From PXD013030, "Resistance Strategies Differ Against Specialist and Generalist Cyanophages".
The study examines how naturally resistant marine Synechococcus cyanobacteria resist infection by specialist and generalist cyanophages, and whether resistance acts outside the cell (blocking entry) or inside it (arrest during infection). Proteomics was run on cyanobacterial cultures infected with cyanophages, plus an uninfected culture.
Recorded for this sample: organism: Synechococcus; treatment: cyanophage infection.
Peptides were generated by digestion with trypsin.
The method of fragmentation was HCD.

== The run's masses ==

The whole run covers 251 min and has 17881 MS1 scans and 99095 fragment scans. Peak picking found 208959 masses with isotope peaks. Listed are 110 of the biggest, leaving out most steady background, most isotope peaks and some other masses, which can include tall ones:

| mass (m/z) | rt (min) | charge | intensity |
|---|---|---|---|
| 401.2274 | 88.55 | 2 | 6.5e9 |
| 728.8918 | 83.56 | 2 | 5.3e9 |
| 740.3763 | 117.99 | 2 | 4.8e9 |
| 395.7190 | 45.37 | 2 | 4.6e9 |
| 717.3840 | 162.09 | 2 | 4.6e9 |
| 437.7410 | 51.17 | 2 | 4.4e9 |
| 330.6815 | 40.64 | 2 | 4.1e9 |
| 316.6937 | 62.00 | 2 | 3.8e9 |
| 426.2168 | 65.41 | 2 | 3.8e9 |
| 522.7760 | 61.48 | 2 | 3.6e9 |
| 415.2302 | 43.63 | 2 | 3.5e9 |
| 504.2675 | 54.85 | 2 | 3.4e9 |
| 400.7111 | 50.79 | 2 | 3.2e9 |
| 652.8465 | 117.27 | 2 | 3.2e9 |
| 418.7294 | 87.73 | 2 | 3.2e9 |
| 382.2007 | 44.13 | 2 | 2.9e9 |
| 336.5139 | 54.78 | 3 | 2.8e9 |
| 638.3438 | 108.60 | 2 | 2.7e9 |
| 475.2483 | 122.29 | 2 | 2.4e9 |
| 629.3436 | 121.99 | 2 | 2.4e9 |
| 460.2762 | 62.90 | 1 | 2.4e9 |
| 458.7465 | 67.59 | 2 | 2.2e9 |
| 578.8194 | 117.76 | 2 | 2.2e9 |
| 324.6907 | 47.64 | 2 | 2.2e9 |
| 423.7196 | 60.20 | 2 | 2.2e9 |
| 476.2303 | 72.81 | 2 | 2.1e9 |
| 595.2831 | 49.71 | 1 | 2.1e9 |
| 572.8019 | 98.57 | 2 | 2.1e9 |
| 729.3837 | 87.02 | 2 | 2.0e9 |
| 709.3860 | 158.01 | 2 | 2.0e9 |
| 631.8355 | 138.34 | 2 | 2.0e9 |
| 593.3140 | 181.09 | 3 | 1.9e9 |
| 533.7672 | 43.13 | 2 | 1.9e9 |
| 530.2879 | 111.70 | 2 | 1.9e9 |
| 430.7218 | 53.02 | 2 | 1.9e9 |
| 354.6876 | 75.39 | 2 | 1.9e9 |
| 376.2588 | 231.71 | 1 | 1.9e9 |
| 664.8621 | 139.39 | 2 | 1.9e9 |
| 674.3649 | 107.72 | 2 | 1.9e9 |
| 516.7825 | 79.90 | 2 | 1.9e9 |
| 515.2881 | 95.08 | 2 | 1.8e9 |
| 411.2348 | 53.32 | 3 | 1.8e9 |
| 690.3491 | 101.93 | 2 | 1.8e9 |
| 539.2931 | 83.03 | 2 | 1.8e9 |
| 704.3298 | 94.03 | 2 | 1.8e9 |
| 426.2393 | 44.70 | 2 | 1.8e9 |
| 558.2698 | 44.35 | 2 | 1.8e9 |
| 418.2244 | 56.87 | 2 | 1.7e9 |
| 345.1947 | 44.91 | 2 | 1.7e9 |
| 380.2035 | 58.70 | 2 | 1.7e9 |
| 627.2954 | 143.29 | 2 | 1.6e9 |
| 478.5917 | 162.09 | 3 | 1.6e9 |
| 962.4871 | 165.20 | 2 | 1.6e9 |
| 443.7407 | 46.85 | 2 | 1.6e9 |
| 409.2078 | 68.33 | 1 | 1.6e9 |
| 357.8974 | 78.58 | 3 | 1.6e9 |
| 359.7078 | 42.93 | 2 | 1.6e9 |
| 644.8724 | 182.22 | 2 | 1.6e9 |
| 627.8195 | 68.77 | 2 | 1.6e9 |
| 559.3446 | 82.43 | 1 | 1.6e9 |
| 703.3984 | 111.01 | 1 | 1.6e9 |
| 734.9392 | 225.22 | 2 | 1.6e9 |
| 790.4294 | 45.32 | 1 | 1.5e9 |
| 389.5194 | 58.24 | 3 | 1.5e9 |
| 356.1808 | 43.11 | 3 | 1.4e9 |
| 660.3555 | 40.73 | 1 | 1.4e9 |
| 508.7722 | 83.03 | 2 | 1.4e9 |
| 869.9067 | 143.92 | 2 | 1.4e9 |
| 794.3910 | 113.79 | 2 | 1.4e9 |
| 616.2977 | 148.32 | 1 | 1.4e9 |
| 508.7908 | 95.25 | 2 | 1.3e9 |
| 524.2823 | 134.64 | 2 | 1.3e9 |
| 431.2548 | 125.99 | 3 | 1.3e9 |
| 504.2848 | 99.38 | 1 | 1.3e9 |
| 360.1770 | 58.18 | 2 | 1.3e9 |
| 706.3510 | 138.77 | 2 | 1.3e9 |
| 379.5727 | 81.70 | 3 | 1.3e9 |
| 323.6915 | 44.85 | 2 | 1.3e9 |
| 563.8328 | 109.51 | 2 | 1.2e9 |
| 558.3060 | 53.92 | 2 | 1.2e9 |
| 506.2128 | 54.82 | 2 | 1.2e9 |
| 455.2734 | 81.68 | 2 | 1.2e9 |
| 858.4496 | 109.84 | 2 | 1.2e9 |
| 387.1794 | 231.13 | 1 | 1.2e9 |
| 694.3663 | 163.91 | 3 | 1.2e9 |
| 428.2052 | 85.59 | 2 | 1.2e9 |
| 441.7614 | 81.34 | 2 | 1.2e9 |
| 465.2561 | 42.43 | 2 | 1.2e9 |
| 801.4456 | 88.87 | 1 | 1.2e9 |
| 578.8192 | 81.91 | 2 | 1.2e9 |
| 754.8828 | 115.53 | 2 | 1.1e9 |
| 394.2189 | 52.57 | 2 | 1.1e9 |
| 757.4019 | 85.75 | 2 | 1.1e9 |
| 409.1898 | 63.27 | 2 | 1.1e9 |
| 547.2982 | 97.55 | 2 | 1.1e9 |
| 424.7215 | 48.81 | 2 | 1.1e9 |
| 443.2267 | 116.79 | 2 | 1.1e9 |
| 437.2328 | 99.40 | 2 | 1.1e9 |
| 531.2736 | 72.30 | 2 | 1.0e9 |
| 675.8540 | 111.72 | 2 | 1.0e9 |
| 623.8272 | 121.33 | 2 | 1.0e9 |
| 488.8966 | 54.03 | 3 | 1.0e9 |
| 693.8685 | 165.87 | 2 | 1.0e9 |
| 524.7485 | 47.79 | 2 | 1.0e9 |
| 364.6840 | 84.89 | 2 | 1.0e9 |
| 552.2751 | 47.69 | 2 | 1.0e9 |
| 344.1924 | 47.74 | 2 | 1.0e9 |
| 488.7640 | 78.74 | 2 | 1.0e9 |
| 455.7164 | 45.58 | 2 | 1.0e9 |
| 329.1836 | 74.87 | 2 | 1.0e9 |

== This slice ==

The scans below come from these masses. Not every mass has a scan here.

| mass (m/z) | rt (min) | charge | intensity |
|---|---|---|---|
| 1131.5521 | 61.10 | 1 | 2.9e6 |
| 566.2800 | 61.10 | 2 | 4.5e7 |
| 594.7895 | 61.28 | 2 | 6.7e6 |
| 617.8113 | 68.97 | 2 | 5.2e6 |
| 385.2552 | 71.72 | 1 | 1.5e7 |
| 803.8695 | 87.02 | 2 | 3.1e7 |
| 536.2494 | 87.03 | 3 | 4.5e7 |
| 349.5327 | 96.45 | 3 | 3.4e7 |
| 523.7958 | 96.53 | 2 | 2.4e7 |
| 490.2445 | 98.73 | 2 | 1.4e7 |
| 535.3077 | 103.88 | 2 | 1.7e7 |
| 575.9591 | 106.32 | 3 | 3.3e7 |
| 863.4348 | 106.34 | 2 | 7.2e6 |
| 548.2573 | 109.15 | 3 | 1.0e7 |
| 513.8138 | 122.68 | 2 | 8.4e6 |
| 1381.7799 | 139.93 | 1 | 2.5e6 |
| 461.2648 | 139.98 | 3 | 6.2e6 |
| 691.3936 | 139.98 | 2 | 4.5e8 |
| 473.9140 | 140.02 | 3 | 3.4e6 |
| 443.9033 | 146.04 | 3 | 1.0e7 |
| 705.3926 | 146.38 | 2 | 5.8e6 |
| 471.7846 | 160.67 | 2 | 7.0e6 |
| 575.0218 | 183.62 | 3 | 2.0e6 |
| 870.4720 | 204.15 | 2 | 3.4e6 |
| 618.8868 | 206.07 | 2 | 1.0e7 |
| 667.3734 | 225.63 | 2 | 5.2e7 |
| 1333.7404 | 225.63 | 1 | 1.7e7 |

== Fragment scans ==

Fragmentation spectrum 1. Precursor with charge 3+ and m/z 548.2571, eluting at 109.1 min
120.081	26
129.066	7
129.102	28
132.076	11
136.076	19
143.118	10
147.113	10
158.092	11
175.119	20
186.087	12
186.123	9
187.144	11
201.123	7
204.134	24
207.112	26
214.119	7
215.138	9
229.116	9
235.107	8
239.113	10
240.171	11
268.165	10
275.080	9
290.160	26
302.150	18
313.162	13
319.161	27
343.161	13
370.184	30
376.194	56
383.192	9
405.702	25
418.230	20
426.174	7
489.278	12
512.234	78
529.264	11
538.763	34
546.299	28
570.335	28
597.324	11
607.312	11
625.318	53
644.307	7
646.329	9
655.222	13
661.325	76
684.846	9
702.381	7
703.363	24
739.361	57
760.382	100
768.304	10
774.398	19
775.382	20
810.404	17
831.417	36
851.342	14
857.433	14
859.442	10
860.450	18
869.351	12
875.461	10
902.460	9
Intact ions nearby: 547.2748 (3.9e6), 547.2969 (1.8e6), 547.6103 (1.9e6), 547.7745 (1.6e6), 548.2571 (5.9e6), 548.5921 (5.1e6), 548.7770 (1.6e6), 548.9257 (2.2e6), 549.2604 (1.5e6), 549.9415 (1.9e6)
Leading candidate: NC(+57.02)ADHGITLN(+0.98)GIGSGR, 99%
Fragment matches:
158.092,y1-NH3
175.119,y1
275.080,b2
343.161,internal N(+0.98)GIG
376.194,y4
426.174,b8-H2O^2
489.278,y5
546.299,y6
655.222,b6
661.325,y7
684.846,y14^2
768.304,b7
851.342,b8-H2O
869.351,b8
875.461,y9

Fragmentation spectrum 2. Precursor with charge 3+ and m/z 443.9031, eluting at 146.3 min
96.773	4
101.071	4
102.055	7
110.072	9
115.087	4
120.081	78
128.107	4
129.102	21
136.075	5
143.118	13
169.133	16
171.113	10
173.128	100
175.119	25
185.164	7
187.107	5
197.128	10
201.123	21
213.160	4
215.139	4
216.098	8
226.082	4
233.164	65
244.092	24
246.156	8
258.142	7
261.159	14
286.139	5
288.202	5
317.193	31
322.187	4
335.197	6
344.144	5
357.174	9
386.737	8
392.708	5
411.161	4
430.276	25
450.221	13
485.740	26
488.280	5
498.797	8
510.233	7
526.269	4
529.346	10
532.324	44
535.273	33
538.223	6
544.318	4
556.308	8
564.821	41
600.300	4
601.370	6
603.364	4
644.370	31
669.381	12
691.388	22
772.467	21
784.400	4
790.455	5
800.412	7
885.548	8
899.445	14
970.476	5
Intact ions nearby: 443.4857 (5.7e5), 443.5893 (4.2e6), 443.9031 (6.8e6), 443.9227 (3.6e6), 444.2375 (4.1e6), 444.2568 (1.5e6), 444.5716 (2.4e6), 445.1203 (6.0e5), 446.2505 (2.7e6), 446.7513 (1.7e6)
Leading candidate: FIVADDHPLFR, 99%
Fragment matches:
110.072,Imm-H
120.081,Imm-F
175.119,y1
233.164,a2
261.159,b2
286.139,internal VAD
322.187,y2
335.197,y5^2
392.708,y6^2
450.221,y7^2
485.740,y8^2
526.269,y9-H2O^2
532.324,y4
535.273,y9^2
669.381,y5
784.400,y6
899.445,y7
970.476,y8
Probably mixed in: SLNEIKDVLAAR (3+), giving b2 201.123, y2 246.156, y3 317.193, y4 430.276, y5 529.346, y6 644.370, y7 772.467, b7 800.412, y8 885.548

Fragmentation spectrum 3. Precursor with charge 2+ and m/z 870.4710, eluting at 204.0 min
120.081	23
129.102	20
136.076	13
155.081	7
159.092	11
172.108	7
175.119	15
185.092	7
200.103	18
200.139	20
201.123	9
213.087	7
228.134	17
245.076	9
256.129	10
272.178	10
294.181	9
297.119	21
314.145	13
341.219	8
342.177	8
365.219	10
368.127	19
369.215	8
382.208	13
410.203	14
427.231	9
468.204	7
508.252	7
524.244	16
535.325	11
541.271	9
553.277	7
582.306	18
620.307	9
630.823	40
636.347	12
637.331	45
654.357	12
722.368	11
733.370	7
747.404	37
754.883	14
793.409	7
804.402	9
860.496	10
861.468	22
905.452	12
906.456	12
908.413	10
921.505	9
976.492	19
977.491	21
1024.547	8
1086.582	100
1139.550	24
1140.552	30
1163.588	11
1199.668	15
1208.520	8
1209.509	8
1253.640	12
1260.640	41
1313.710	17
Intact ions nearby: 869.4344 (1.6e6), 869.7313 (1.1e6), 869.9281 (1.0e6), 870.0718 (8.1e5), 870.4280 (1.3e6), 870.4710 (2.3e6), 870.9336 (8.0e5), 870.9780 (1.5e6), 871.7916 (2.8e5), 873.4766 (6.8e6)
Leading candidate: QANLNLPELPDGIAKF, 99%
Fragment matches:
120.081,Imm-F
172.108,a2
185.092,internal PD-CO
200.103,b2
200.139,internal AK
213.087,internal PD
228.134,internal NL
294.181,y2
297.119,b3-NH3
314.145,b3
341.219,internal LNL
342.177,internal NLN
365.219,y3
410.203,b4-NH3
427.231,b4
524.244,b5-NH3
535.325,y5
541.271,b5
636.347,b6-H2O
637.331,b6-NH3
654.357,b6
747.404,y7
860.496,y8
861.468,prec-H2O^2
1086.582,y10
1199.668,y11
1313.710,y12
Probably mixed in: ETPSALYATAMQELGR (2+), giving y1 175.119, y6 733.370, y7 804.402, y8 905.452, y9 976.492, y10 1139.550

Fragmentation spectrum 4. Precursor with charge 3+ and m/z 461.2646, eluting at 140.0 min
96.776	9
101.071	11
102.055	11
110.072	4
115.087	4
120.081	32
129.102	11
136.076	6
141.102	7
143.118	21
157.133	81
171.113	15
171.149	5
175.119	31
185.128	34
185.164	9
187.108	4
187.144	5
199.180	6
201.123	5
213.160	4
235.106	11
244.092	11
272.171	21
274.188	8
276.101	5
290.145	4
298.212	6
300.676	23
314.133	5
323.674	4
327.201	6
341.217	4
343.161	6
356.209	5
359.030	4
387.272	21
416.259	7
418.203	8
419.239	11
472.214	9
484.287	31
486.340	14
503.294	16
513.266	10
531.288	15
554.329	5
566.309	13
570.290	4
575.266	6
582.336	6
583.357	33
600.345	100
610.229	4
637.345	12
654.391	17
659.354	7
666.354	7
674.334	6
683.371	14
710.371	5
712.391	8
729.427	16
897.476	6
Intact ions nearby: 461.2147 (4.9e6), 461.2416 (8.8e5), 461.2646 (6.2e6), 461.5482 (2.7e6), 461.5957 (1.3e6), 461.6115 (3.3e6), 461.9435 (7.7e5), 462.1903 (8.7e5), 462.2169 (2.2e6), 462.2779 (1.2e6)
Leading candidate: VAVGINEVPSGLAR, 99%
Fragment matches:
102.055,Imm-E
143.118,a2
171.113,b2
175.119,y1
300.676,y6^2
327.201,b4
341.217,internal AVGI
343.161,internal NEV
416.259,y4
503.294,y5
554.329,b6
582.336,y6-H2O
600.345,y6
683.371,b7

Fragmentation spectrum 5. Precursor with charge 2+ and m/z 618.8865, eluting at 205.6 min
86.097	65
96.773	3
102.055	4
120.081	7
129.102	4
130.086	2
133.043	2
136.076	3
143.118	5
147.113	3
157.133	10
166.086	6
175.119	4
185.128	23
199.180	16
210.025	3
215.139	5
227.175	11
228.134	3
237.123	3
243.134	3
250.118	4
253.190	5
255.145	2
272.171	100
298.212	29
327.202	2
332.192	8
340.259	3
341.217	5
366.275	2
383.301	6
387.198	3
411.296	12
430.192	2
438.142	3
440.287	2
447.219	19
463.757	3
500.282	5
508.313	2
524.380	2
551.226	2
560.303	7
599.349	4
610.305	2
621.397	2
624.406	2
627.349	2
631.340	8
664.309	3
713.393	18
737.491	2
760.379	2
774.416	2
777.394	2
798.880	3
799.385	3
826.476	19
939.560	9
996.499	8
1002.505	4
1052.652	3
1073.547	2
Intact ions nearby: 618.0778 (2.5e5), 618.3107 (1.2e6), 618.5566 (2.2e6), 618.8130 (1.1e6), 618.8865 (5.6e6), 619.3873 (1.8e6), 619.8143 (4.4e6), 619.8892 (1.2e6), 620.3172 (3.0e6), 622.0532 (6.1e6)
Leading candidate: LALLLNVIDPR, 99%
Fragment matches:
86.097,Imm-L/I
157.133,a2
175.119,y1
185.128,b2
199.180,internal LL-CO
227.175,internal LL
228.134,internal LN
255.145,y2-NH3
272.171,y2
298.212,b3
327.202,internal LNV
340.259,internal LLL
341.217,internal LLN
383.301,a4
387.198,y3
411.296,b4
440.287,internal LLNV
500.282,y4
524.380,b5
599.349,y5
621.397,b6-NH3
713.393,y6
737.491,b7
826.476,y7
939.560,y8
1052.652,y9

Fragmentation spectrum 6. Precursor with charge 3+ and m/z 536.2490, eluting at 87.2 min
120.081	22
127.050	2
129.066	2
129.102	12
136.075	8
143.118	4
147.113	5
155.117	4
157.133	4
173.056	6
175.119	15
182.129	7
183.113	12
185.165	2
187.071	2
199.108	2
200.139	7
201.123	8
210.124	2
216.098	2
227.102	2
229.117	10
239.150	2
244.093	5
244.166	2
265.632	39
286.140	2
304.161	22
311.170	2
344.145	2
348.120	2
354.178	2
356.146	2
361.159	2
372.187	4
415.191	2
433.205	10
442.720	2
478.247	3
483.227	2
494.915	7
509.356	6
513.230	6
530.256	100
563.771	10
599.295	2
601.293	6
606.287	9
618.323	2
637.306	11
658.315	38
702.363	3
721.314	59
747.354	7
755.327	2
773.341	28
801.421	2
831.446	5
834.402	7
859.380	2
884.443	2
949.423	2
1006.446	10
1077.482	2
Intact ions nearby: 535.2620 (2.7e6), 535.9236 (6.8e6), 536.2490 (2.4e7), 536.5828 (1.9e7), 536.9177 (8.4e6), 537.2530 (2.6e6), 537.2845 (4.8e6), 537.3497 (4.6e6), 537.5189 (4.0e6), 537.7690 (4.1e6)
Leading candidate: KQDYADIDGAPEER, 99%
Fragment matches:
120.081,b2-H2O^2
129.066,internal GA
136.075,Imm-Y
173.056,internal DG
175.119,y1
187.071,internal AD
199.108,internal PE-CO
201.123,internal DI-CO
216.098,internal QD-CO
227.102,internal PE
229.117,internal DI
239.150,b2-H2O
244.093,internal QD
265.632,y4^2
286.140,internal IDG
304.161,y2
344.145,internal DID
354.178,b3-H2O
356.146,internal PEE
361.159,b6^2
372.187,b3
415.191,y3-H2O
433.205,y3
513.230,y4-NH3
530.256,y4
601.293,y5
606.287,b5
658.315,y6
721.314,b6
755.327,y7-H2O
773.341,y7
834.402,b7
949.423,b8
1006.446,b9
1077.482,b10

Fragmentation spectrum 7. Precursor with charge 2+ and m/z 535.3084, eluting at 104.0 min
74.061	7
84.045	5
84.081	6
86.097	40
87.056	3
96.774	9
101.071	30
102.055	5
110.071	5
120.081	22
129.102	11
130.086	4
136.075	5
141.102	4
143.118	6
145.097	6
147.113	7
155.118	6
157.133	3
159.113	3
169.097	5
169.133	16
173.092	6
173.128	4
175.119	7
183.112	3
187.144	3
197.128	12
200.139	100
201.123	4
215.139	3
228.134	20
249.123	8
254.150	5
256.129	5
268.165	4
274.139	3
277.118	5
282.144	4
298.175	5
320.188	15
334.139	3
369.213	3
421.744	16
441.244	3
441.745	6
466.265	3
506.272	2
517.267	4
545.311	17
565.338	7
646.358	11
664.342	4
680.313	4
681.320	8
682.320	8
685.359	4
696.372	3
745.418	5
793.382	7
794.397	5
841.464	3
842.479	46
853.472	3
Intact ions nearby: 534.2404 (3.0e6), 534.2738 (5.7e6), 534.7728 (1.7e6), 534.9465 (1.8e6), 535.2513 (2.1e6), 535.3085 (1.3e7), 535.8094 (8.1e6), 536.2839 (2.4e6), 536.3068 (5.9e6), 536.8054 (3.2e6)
Leading candidate: (+57.02)-AVPVTPAVMK, 65%
Fragment matches:
74.061,Imm-T
84.081,Imm-K-NH3
101.071,a1
129.102,y1-H2O
130.086,y1-NH3
141.102,internal PA-CO
147.113,y1
169.097,internal PA
169.133,internal VP-CO
173.128,internal VT-CO
183.112,internal VT-H2O
197.128,internal VP
200.139,a2
201.123,internal VT
228.134,b2
268.165,internal PAV
298.175,internal PVT
369.213,internal VTPA
421.744,y8^2
466.265,internal PVTPA
545.311,y5
565.338,internal PVTPAV
646.358,y6
842.479,y8

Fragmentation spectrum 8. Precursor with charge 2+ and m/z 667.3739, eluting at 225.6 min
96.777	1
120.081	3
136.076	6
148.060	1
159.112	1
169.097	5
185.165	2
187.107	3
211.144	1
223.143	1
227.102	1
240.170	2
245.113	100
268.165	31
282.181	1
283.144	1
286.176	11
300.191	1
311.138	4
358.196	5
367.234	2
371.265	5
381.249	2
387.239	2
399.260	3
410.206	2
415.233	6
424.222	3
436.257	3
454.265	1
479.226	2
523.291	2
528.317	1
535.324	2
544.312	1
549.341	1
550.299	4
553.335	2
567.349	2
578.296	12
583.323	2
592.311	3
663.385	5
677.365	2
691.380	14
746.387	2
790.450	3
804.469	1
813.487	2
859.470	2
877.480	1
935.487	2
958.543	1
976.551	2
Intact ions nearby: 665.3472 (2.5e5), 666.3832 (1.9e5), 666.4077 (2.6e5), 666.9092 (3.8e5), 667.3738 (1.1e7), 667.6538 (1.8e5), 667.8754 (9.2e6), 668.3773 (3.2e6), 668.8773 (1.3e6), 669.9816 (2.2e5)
Leading candidate: VSVIPAVFYLPE, 99%
Fragment matches:
120.081,Imm-F
136.076,Imm-Y
148.060,y1
159.112,a2
169.097,b2-H2O
187.107,b2
211.144,internal IP
227.102,y2-H2O
245.113,y2
268.165,b3-H2O
282.181,internal IPA
283.144,internal FY-CO
286.176,b3
300.191,internal SVI
311.138,internal FY
358.196,y3
371.265,a4
381.249,b4-H2O
399.260,b4
410.206,internal VFY
415.233,internal PAVF
424.222,internal FYL
523.291,internal VFYL
549.341,b6-H2O
567.349,b6
578.296,internal PAVFY
691.380,internal PAVFYL
813.487,b8
935.487,y8
958.543,b9-H2O
976.551,b9

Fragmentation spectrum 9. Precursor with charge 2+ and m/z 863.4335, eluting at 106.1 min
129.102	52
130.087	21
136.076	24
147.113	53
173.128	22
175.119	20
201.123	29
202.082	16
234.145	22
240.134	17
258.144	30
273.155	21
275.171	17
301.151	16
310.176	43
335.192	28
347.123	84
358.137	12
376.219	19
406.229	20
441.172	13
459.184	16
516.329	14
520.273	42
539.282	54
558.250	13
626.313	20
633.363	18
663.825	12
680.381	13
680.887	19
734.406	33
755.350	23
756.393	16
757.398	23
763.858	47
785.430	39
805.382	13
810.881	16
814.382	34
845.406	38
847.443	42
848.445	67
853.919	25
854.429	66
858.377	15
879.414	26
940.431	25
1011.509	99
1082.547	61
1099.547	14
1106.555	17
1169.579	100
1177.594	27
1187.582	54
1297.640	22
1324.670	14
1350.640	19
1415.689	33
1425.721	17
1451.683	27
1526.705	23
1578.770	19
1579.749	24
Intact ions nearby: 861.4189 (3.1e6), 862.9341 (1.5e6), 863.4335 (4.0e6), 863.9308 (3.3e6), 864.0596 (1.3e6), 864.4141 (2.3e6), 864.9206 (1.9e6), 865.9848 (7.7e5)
Leading candidate: SGGVTFAARPQDYTQK, 99%
Fragment matches:
129.102,y1-H2O
130.087,y1-NH3
136.076,Imm-Y
147.113,y1
202.082,b3
258.144,y2-NH3
273.155,a4
275.171,y2
301.151,b4
376.219,y3
539.282,y4
847.443,b9
854.429,prec-H2O^2
879.414,y7
1106.555,y9
1169.579,b12-H2O
1177.594,y10
1187.582,b12
1324.670,y11
1350.640,b13
1425.721,y12
1451.683,b14
1579.749,b15

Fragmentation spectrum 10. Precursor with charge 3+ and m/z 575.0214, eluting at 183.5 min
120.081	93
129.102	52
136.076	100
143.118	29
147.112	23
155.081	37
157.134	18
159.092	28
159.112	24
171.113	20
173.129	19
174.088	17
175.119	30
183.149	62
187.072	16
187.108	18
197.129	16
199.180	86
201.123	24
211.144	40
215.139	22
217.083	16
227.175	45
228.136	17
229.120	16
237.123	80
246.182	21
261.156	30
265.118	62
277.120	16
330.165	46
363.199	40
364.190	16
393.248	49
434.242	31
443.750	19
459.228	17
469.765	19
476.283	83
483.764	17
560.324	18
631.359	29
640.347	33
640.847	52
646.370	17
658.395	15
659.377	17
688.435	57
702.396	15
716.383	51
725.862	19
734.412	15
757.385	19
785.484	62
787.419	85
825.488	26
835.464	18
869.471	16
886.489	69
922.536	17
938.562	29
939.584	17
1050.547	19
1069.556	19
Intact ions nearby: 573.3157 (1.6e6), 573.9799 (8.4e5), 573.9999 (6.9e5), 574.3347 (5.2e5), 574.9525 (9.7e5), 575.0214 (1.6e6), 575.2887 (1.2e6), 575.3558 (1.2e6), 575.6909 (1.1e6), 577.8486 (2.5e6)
Leading candidate: LLNQKLDLPLVLTSR, 99%
Fragment matches:
175.119,y1
199.180,a2
227.175,b2
363.199,y3
393.248,y7^2
476.283,y4
688.435,y6
785.484,y7
825.488,b7
938.562,b8

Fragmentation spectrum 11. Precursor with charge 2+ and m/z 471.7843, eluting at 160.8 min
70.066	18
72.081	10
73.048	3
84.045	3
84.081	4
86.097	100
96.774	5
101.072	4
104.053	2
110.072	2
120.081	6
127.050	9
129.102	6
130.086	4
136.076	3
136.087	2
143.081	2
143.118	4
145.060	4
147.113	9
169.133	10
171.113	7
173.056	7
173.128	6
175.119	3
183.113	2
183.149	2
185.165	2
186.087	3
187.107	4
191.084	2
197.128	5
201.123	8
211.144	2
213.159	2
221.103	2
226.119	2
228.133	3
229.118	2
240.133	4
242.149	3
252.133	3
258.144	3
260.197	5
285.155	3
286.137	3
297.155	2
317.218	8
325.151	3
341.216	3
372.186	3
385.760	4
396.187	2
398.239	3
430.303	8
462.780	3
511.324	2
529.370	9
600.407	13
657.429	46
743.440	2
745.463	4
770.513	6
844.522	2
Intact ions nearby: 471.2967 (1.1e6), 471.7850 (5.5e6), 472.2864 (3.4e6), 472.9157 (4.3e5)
Leading candidate: GDLGAVLGLK, 99%
Fragment matches:
72.081,Imm-V
84.081,Imm-K-NH3
86.097,Imm-L/I
129.102,y1-H2O
130.086,y1-NH3
143.118,internal LG-CO
145.060,a2
147.113,y1
171.113,internal LG
173.056,b2
185.165,internal VL-CO
201.123,internal DL-CO
213.159,internal VL
228.133,internal GAV
229.118,internal DL
242.149,internal LGA
258.144,a3
260.197,y2
286.137,b3
317.218,y3
325.151,b4-H2O
341.216,internal LGAV
385.760,y8^2
396.187,b5-H2O
430.303,y4
462.780,prec-H2O^2
529.370,y5
600.407,y6
657.429,y7
770.513,y8

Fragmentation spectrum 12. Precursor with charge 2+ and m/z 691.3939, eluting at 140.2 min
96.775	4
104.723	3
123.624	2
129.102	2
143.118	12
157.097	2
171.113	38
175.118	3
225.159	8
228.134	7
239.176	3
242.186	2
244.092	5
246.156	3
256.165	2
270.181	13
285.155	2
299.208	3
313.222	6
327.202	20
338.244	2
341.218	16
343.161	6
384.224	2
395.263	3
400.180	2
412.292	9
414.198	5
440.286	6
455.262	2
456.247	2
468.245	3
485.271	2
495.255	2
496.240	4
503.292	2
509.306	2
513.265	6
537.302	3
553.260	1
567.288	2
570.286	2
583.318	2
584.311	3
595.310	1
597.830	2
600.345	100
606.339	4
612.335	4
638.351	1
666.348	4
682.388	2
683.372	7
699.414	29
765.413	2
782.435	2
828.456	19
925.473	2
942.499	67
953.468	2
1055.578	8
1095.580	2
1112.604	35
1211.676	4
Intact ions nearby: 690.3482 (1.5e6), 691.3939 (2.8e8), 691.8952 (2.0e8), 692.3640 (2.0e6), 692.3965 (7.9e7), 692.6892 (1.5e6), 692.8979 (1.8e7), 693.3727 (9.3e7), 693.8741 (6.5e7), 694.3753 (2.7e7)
Same neutral mass as scan 4, at another charge and at about the same time. The peaks in common include scan 4's b2, b4, b7, y1, y5 and y6.
Leading candidate: VAVGINEVPSGLAR, 99%
Fragment matches:
129.102,internal VG-CO
143.118,a2
157.097,internal VG
171.113,b2
175.118,y1
228.134,internal IN
242.186,a3
244.092,internal NE
246.156,y2
270.181,b3
285.155,internal GIN
299.208,a4
327.202,b4
341.218,internal AVGI
343.161,internal NEV
384.224,internal VGIN
412.292,a5
414.198,internal GINE
440.286,b5
456.247,internal INEV
503.292,y5
537.302,b6-NH3
583.318,y6-NH3
597.830,y12-NH3^2
600.345,y6
606.339,y12^2
666.348,b7-NH3
682.388,prec-H2O^2
683.372,b7
699.414,y7
765.413,b8-NH3
782.435,b8
828.456,y8
925.473,y9-NH3
942.499,y9
1055.578,y10
1095.580,y11-NH3
1112.604,y11
1211.676,y12

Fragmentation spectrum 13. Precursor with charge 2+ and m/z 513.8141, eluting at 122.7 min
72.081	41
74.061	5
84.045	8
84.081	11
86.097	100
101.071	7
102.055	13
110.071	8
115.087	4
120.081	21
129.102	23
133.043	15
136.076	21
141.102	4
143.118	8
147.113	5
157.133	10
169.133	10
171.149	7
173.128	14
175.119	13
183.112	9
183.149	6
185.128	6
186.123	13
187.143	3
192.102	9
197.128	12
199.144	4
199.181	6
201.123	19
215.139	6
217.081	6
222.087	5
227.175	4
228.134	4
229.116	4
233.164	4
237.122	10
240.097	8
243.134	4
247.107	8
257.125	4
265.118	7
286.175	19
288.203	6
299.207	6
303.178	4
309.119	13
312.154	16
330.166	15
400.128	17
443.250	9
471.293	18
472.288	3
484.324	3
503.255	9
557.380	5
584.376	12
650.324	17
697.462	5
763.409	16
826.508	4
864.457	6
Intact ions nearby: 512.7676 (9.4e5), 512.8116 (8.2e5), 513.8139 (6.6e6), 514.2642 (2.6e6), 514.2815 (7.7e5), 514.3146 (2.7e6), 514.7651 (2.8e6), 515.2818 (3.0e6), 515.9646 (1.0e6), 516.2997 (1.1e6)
Leading candidate: LSELLGKPVA, 99%
Fragment matches:
72.081,Imm-V
84.045,Imm-E-H2O
84.081,Imm-K-NH3
86.097,Imm-L/I
102.055,Imm-E
173.128,a2
183.112,b2-H2O
201.123,b2
286.175,y3
299.207,internal LGK
312.154,b3-H2O
330.166,b3
443.250,b4
471.293,y5
584.376,y6
697.462,y7
826.508,y8

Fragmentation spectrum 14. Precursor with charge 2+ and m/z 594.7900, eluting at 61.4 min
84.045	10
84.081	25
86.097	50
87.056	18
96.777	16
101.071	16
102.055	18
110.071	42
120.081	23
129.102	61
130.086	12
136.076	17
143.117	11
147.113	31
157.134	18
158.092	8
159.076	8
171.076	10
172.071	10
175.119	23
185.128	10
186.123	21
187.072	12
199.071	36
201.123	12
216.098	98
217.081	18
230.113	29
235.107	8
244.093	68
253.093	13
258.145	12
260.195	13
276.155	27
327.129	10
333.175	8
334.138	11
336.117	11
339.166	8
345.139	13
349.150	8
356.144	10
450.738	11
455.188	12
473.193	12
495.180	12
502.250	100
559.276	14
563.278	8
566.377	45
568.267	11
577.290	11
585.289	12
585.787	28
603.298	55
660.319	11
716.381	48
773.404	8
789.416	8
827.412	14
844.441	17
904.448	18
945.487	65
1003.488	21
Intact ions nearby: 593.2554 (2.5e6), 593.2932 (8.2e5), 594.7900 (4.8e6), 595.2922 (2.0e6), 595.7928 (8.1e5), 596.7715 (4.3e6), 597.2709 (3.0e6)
Leading candidate: (+57.02)-GETQLTPEEK, 65%; alternatively GE(+57.02)TQLTPEEK, 10%
The doubt is over which residue is modified.
Fragment matches for the first candidate:
84.045,Imm-E-H2O
84.081,Imm-K-NH3
86.097,Imm-L/I
87.056,a1
101.071,Imm-Q
102.055,Imm-E
129.102,y1-H2O
130.086,y1-NH3
147.113,y1
216.098,a2
230.113,internal TQ
244.093,b2
258.145,y2-H2O
276.155,y2
327.129,b3-H2O
345.139,b3
356.144,internal PEE
455.188,b4-H2O
473.193,b4
502.250,y4
568.267,b5-H2O
585.289,y5-H2O
585.787,prec-H2O^2
603.298,y5
716.381,y6
827.412,y7-NH3
844.441,y7
945.487,y8

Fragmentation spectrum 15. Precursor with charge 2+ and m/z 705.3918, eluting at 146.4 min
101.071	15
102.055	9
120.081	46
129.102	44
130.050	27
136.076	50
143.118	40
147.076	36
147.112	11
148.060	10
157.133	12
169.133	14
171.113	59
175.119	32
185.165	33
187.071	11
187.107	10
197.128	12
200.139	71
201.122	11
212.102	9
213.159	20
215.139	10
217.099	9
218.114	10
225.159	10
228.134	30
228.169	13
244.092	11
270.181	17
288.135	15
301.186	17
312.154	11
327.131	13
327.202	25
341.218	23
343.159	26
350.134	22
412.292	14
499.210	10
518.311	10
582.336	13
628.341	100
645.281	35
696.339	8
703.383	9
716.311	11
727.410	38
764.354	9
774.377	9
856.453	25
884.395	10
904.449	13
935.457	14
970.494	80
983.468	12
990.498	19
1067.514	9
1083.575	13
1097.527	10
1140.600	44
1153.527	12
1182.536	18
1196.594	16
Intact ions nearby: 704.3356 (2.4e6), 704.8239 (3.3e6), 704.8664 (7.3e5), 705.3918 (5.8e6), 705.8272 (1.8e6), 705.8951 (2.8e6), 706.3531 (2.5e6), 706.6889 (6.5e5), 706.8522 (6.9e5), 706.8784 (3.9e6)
Compared with scan 12, the neutral mass is about 28.00 Da heavier. Shared peaks include that scan's b2, b3, b4 and y1. Shifted by that mass: scan 12's y6 to 628.341, y7 to 727.410, y8 to 856.453, y9 to 970.494, y10 to 1083.575.
Leading candidate: VAVGINEVPS(+27.99)GLAR, 85%
Fragment matches:
102.055,Imm-E
143.118,a2
171.113,b2
175.119,y1
228.134,internal AVG
270.181,b3
312.154,internal VPS(+27.99)
327.202,b4
341.218,internal AVGI
343.159,internal NEV
628.341,y6
727.410,y7
856.453,y8
970.494,y9
1083.575,y10
1140.600,y11

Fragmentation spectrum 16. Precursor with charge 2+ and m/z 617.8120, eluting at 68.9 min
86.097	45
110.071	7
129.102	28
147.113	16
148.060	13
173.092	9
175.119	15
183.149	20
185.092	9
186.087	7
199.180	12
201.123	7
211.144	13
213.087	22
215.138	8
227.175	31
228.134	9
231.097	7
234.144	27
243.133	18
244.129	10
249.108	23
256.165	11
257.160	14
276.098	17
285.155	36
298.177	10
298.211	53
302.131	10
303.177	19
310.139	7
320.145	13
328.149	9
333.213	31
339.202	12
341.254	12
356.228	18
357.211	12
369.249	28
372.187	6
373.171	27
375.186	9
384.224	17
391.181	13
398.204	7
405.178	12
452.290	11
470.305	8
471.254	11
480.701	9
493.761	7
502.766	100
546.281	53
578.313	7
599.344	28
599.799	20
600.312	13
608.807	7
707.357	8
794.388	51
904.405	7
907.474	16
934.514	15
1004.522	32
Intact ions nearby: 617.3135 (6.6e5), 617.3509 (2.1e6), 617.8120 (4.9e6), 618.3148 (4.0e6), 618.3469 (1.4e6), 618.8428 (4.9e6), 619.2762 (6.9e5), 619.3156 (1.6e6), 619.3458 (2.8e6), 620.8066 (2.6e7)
Leading candidate: (+42.01)-TSPISEDTSKK, 99%
Fragment matches:
86.097,Imm-L/I
129.102,y1-H2O
147.113,y1
213.087,b2-H2O
231.097,b2
298.177,internal SPI
310.139,b3-H2O
328.149,b3
493.761,y9-H2O^2
502.766,y9^2
546.281,y10^2
578.313,y5
608.807,prec-H2O^2
707.357,y6
794.388,y7
907.474,y8
1004.522,y9

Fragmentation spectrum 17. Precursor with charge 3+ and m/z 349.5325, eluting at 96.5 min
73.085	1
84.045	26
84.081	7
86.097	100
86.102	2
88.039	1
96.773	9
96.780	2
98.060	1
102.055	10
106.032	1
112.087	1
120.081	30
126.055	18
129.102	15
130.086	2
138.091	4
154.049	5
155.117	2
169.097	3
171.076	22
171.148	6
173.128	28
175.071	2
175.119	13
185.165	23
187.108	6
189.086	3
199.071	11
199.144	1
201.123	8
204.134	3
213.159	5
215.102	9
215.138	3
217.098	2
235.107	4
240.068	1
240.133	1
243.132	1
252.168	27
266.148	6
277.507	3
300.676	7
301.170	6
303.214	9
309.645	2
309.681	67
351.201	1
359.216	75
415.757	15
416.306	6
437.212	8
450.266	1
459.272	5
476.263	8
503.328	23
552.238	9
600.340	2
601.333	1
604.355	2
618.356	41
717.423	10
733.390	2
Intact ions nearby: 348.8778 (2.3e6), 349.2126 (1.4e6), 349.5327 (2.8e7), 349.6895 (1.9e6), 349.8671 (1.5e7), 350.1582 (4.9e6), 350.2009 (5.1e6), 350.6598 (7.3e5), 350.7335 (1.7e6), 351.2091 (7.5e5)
Leading candidate: ESLVDSIKR, 99%
Fragment matches:
84.045,Imm-E-H2O
84.081,Imm-K-NH3
86.097,Imm-L/I
88.039,Imm-D
102.055,a1
112.087,Imm-R-NH3
173.128,internal SL-CO
175.119,y1
185.165,internal LV-CO
187.108,internal VD-CO
189.086,a2
199.071,b2-H2O
201.123,internal SL
213.159,internal LV
215.102,internal VD
252.168,y4^2
277.507,y7^3
300.676,y5-H2O^2
301.170,y5-NH3^2
303.214,y2
309.681,y5^2
359.216,y6^2
415.757,y7^2
450.266,y8-H2O^2
459.272,y8^2
503.328,y4
600.340,y5-H2O
601.333,y5-NH3
618.356,y5
717.423,y6

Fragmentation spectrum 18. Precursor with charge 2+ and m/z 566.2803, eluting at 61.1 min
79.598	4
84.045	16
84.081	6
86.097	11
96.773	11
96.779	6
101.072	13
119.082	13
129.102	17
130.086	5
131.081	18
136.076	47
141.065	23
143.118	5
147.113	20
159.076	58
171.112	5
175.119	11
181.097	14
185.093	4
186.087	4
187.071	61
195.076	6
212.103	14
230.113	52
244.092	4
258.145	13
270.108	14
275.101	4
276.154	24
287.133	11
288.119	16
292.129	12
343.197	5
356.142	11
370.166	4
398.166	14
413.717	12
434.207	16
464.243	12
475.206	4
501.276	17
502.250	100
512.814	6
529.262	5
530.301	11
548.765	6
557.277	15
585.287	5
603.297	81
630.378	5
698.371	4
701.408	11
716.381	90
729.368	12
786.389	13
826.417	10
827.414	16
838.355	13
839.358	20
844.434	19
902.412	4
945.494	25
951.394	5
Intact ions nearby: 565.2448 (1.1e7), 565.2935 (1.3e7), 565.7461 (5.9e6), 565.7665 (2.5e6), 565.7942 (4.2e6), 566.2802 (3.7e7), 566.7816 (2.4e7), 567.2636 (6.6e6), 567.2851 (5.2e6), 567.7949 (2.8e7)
Leading candidate: GETQLTPEEK, 99%
Fragment matches:
84.045,Imm-E-H2O
84.081,Imm-K-NH3
86.097,Imm-L/I
101.072,Imm-Q
129.102,y1-H2O
130.086,y1-NH3
147.113,y1
159.076,a2
187.071,b2
212.103,internal TQ-H2O
230.113,internal TQ
258.145,y2-H2O
270.108,b3-H2O
276.154,y2
288.119,b3
343.197,internal TQL
356.142,internal PEE
398.166,b4-H2O
413.717,y7-H2O^2
464.243,y8-H2O^2
502.250,y4
529.262,b5
557.277,prec-H2O^2
585.287,y5-H2O
603.297,y5
698.371,y6-H2O
716.381,y6
827.414,y7-NH3
844.434,y7
945.494,y8

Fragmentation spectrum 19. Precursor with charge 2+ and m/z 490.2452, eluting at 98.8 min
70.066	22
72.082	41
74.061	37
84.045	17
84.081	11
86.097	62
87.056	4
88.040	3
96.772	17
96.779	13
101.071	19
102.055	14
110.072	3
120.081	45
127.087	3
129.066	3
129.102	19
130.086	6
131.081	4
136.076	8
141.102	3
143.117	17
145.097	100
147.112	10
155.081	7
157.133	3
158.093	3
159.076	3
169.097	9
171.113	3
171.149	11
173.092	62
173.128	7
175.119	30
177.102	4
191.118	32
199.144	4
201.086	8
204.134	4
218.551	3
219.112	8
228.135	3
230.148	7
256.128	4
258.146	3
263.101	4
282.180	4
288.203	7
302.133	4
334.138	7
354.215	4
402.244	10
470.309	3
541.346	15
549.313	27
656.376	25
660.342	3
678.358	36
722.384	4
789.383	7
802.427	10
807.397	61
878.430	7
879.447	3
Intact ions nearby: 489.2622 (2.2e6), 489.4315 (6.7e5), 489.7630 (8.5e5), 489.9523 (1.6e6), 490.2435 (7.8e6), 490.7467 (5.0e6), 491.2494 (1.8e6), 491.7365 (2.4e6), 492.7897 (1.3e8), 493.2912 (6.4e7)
Leading candidate: TAEEFNIR, 99%
Fragment matches:
74.061,a1
84.045,Imm-E-H2O
86.097,Imm-L/I
87.056,Imm-N
102.055,Imm-E
120.081,Imm-F
145.097,a2
155.081,b2-H2O
158.093,y1-NH3
173.092,b2
175.119,y1
201.086,internal AE
228.135,internal NI
288.203,y2
302.133,b3
402.244,y3
549.313,y4
660.342,y5-H2O
678.358,y5
789.383,y6-H2O
807.397,y6
878.430,y7

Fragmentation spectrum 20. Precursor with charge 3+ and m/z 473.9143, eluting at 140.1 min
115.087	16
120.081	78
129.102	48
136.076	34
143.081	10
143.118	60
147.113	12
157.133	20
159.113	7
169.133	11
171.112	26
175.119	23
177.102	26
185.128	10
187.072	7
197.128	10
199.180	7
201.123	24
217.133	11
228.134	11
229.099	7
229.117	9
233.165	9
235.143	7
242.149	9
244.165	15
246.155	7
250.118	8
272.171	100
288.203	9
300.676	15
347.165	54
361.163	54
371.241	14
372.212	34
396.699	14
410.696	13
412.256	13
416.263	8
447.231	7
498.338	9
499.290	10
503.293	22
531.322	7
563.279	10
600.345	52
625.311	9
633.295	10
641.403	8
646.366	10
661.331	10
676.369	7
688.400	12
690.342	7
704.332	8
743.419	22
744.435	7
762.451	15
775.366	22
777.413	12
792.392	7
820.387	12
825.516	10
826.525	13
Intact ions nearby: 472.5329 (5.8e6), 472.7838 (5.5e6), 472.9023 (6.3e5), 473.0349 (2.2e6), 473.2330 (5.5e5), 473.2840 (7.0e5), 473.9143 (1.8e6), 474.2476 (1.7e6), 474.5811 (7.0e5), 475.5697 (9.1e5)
Leading candidate: VAVGINEVPSGLAR, carrying a calcium ion in place of two protons (+37.947 Da) at an undetermined site, 40%
Fragment matches:
143.118,a2
171.112,b2
175.119,y1
246.155,y2
300.676,y6^2
416.263,y4
503.293,y5
600.345,y6
625.311,y12^2
792.392,a8
820.387,b8

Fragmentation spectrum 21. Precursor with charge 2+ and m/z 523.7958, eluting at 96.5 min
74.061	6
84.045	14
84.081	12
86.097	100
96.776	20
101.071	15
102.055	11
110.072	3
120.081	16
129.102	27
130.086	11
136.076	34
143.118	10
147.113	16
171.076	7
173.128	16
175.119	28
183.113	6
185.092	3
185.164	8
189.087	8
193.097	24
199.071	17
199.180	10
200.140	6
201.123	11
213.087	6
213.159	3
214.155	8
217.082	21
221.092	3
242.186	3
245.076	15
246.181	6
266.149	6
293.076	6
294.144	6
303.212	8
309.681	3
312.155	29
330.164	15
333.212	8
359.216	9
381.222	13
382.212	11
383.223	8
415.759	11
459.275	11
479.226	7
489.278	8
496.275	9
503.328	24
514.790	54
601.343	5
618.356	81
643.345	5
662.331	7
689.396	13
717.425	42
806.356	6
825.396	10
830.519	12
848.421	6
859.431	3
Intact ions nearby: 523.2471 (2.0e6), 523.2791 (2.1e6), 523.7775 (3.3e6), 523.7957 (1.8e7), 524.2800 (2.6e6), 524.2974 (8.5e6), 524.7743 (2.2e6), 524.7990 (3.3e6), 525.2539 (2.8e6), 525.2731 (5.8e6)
Same neutral mass as scan 17, in a different charge state and at about the same time. Recurring here: that scan's y2, y4, y5, y5^2, y6, y6^2, y7^2 and y8^2.
Leading candidate: ESLVDSIKR, 99%
Fragment matches:
84.045,Imm-E-H2O
84.081,Imm-K-NH3
86.097,Imm-L/I
102.055,a1
173.128,internal SL-CO
175.119,y1
183.113,internal SL-H2O
185.164,internal LV-CO
189.087,a2
199.071,b2-H2O
201.123,internal SL
213.159,internal LV
217.082,b2
242.186,internal IK
303.212,y2
309.681,y5^2
312.155,b3-H2O
330.164,b3
359.216,y6^2
415.759,y7^2
459.275,y8^2
503.328,y4
514.790,prec-H2O^2
618.356,y5
717.425,y6

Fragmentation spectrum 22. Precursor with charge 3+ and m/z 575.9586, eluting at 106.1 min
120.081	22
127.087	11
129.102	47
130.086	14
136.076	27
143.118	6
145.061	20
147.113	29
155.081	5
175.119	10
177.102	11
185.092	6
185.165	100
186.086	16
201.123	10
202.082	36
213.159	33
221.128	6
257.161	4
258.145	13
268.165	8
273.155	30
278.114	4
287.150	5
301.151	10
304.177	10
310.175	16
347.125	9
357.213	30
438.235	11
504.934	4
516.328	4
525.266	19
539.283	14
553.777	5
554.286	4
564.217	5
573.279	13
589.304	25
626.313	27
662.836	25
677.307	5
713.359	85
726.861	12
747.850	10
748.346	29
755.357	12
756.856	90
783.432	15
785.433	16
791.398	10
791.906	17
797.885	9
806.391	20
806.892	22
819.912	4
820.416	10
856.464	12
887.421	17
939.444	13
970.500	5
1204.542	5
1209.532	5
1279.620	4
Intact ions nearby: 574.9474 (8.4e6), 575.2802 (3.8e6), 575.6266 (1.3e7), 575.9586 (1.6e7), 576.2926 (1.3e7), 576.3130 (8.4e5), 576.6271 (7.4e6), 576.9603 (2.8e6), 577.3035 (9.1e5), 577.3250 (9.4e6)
Same neutral mass as scan 9, at another charge and at about the same time. Recurring here: that scan's b3, b4, y1 and y4.
Leading candidate: SGGVTFAARPQDYTQK, 99%
Fragment matches:
120.081,Imm-F
129.102,y1-H2O
130.086,y1-NH3
136.076,Imm-Y
145.061,b2
147.113,y1
202.082,b3
257.161,y2-H2O
258.145,y2-NH3
273.155,a4
301.151,b4
539.283,y4
553.777,y9^2
589.304,y10^2
662.836,y11^2
713.359,y12^2
791.398,y14^2
791.906,y14^2 M+1
819.912,y15^2

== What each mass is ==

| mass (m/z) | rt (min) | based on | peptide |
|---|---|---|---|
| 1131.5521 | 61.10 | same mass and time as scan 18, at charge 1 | GETQLTPEEK |
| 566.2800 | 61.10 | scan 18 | GETQLTPEEK |
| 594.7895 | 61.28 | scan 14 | (+57.02)-GETQLTPEEK (uncertain) |
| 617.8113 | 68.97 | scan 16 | (+42.01)-TSPISEDTSKK |
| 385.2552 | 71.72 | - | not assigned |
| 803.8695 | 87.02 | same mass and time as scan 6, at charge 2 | KQDYADIDGAPEER |
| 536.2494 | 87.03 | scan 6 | KQDYADIDGAPEER |
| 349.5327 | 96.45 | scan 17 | ESLVDSIKR |
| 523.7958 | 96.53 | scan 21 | ESLVDSIKR |
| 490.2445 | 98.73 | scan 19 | TAEEFNIR |
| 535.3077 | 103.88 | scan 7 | (+57.02)-AVPVTPAVMK (uncertain) |
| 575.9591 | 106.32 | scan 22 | SGGVTFAARPQDYTQK |
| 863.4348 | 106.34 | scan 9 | SGGVTFAARPQDYTQK |
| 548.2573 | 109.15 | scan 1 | NC(+57.02)ADHGITLN(+0.98)GIGSGR |
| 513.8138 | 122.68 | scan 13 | LSELLGKPVA |
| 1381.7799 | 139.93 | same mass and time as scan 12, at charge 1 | VAVGINEVPSGLAR |
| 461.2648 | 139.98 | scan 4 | VAVGINEVPSGLAR |
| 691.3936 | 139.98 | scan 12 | VAVGINEVPSGLAR |
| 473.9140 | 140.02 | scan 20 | VAVGINEVPSGLAR with a calcium ion in place of two protons (+37.947 Da) (unlocalised) (only a guess) |
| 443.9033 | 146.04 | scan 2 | FIVADDHPLFR |
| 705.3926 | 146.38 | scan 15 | VAVGINEVPS(+27.99)GLAR |
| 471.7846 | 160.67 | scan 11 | GDLGAVLGLK |
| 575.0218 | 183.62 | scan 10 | LLNQKLDLPLVLTSR |
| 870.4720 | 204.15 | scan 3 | QANLNLPELPDGIAKF |
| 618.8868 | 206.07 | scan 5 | LALLLNVIDPR |
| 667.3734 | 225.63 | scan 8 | VSVIPAVFYLPE |
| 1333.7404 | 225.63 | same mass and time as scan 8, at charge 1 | VSVIPAVFYLPE |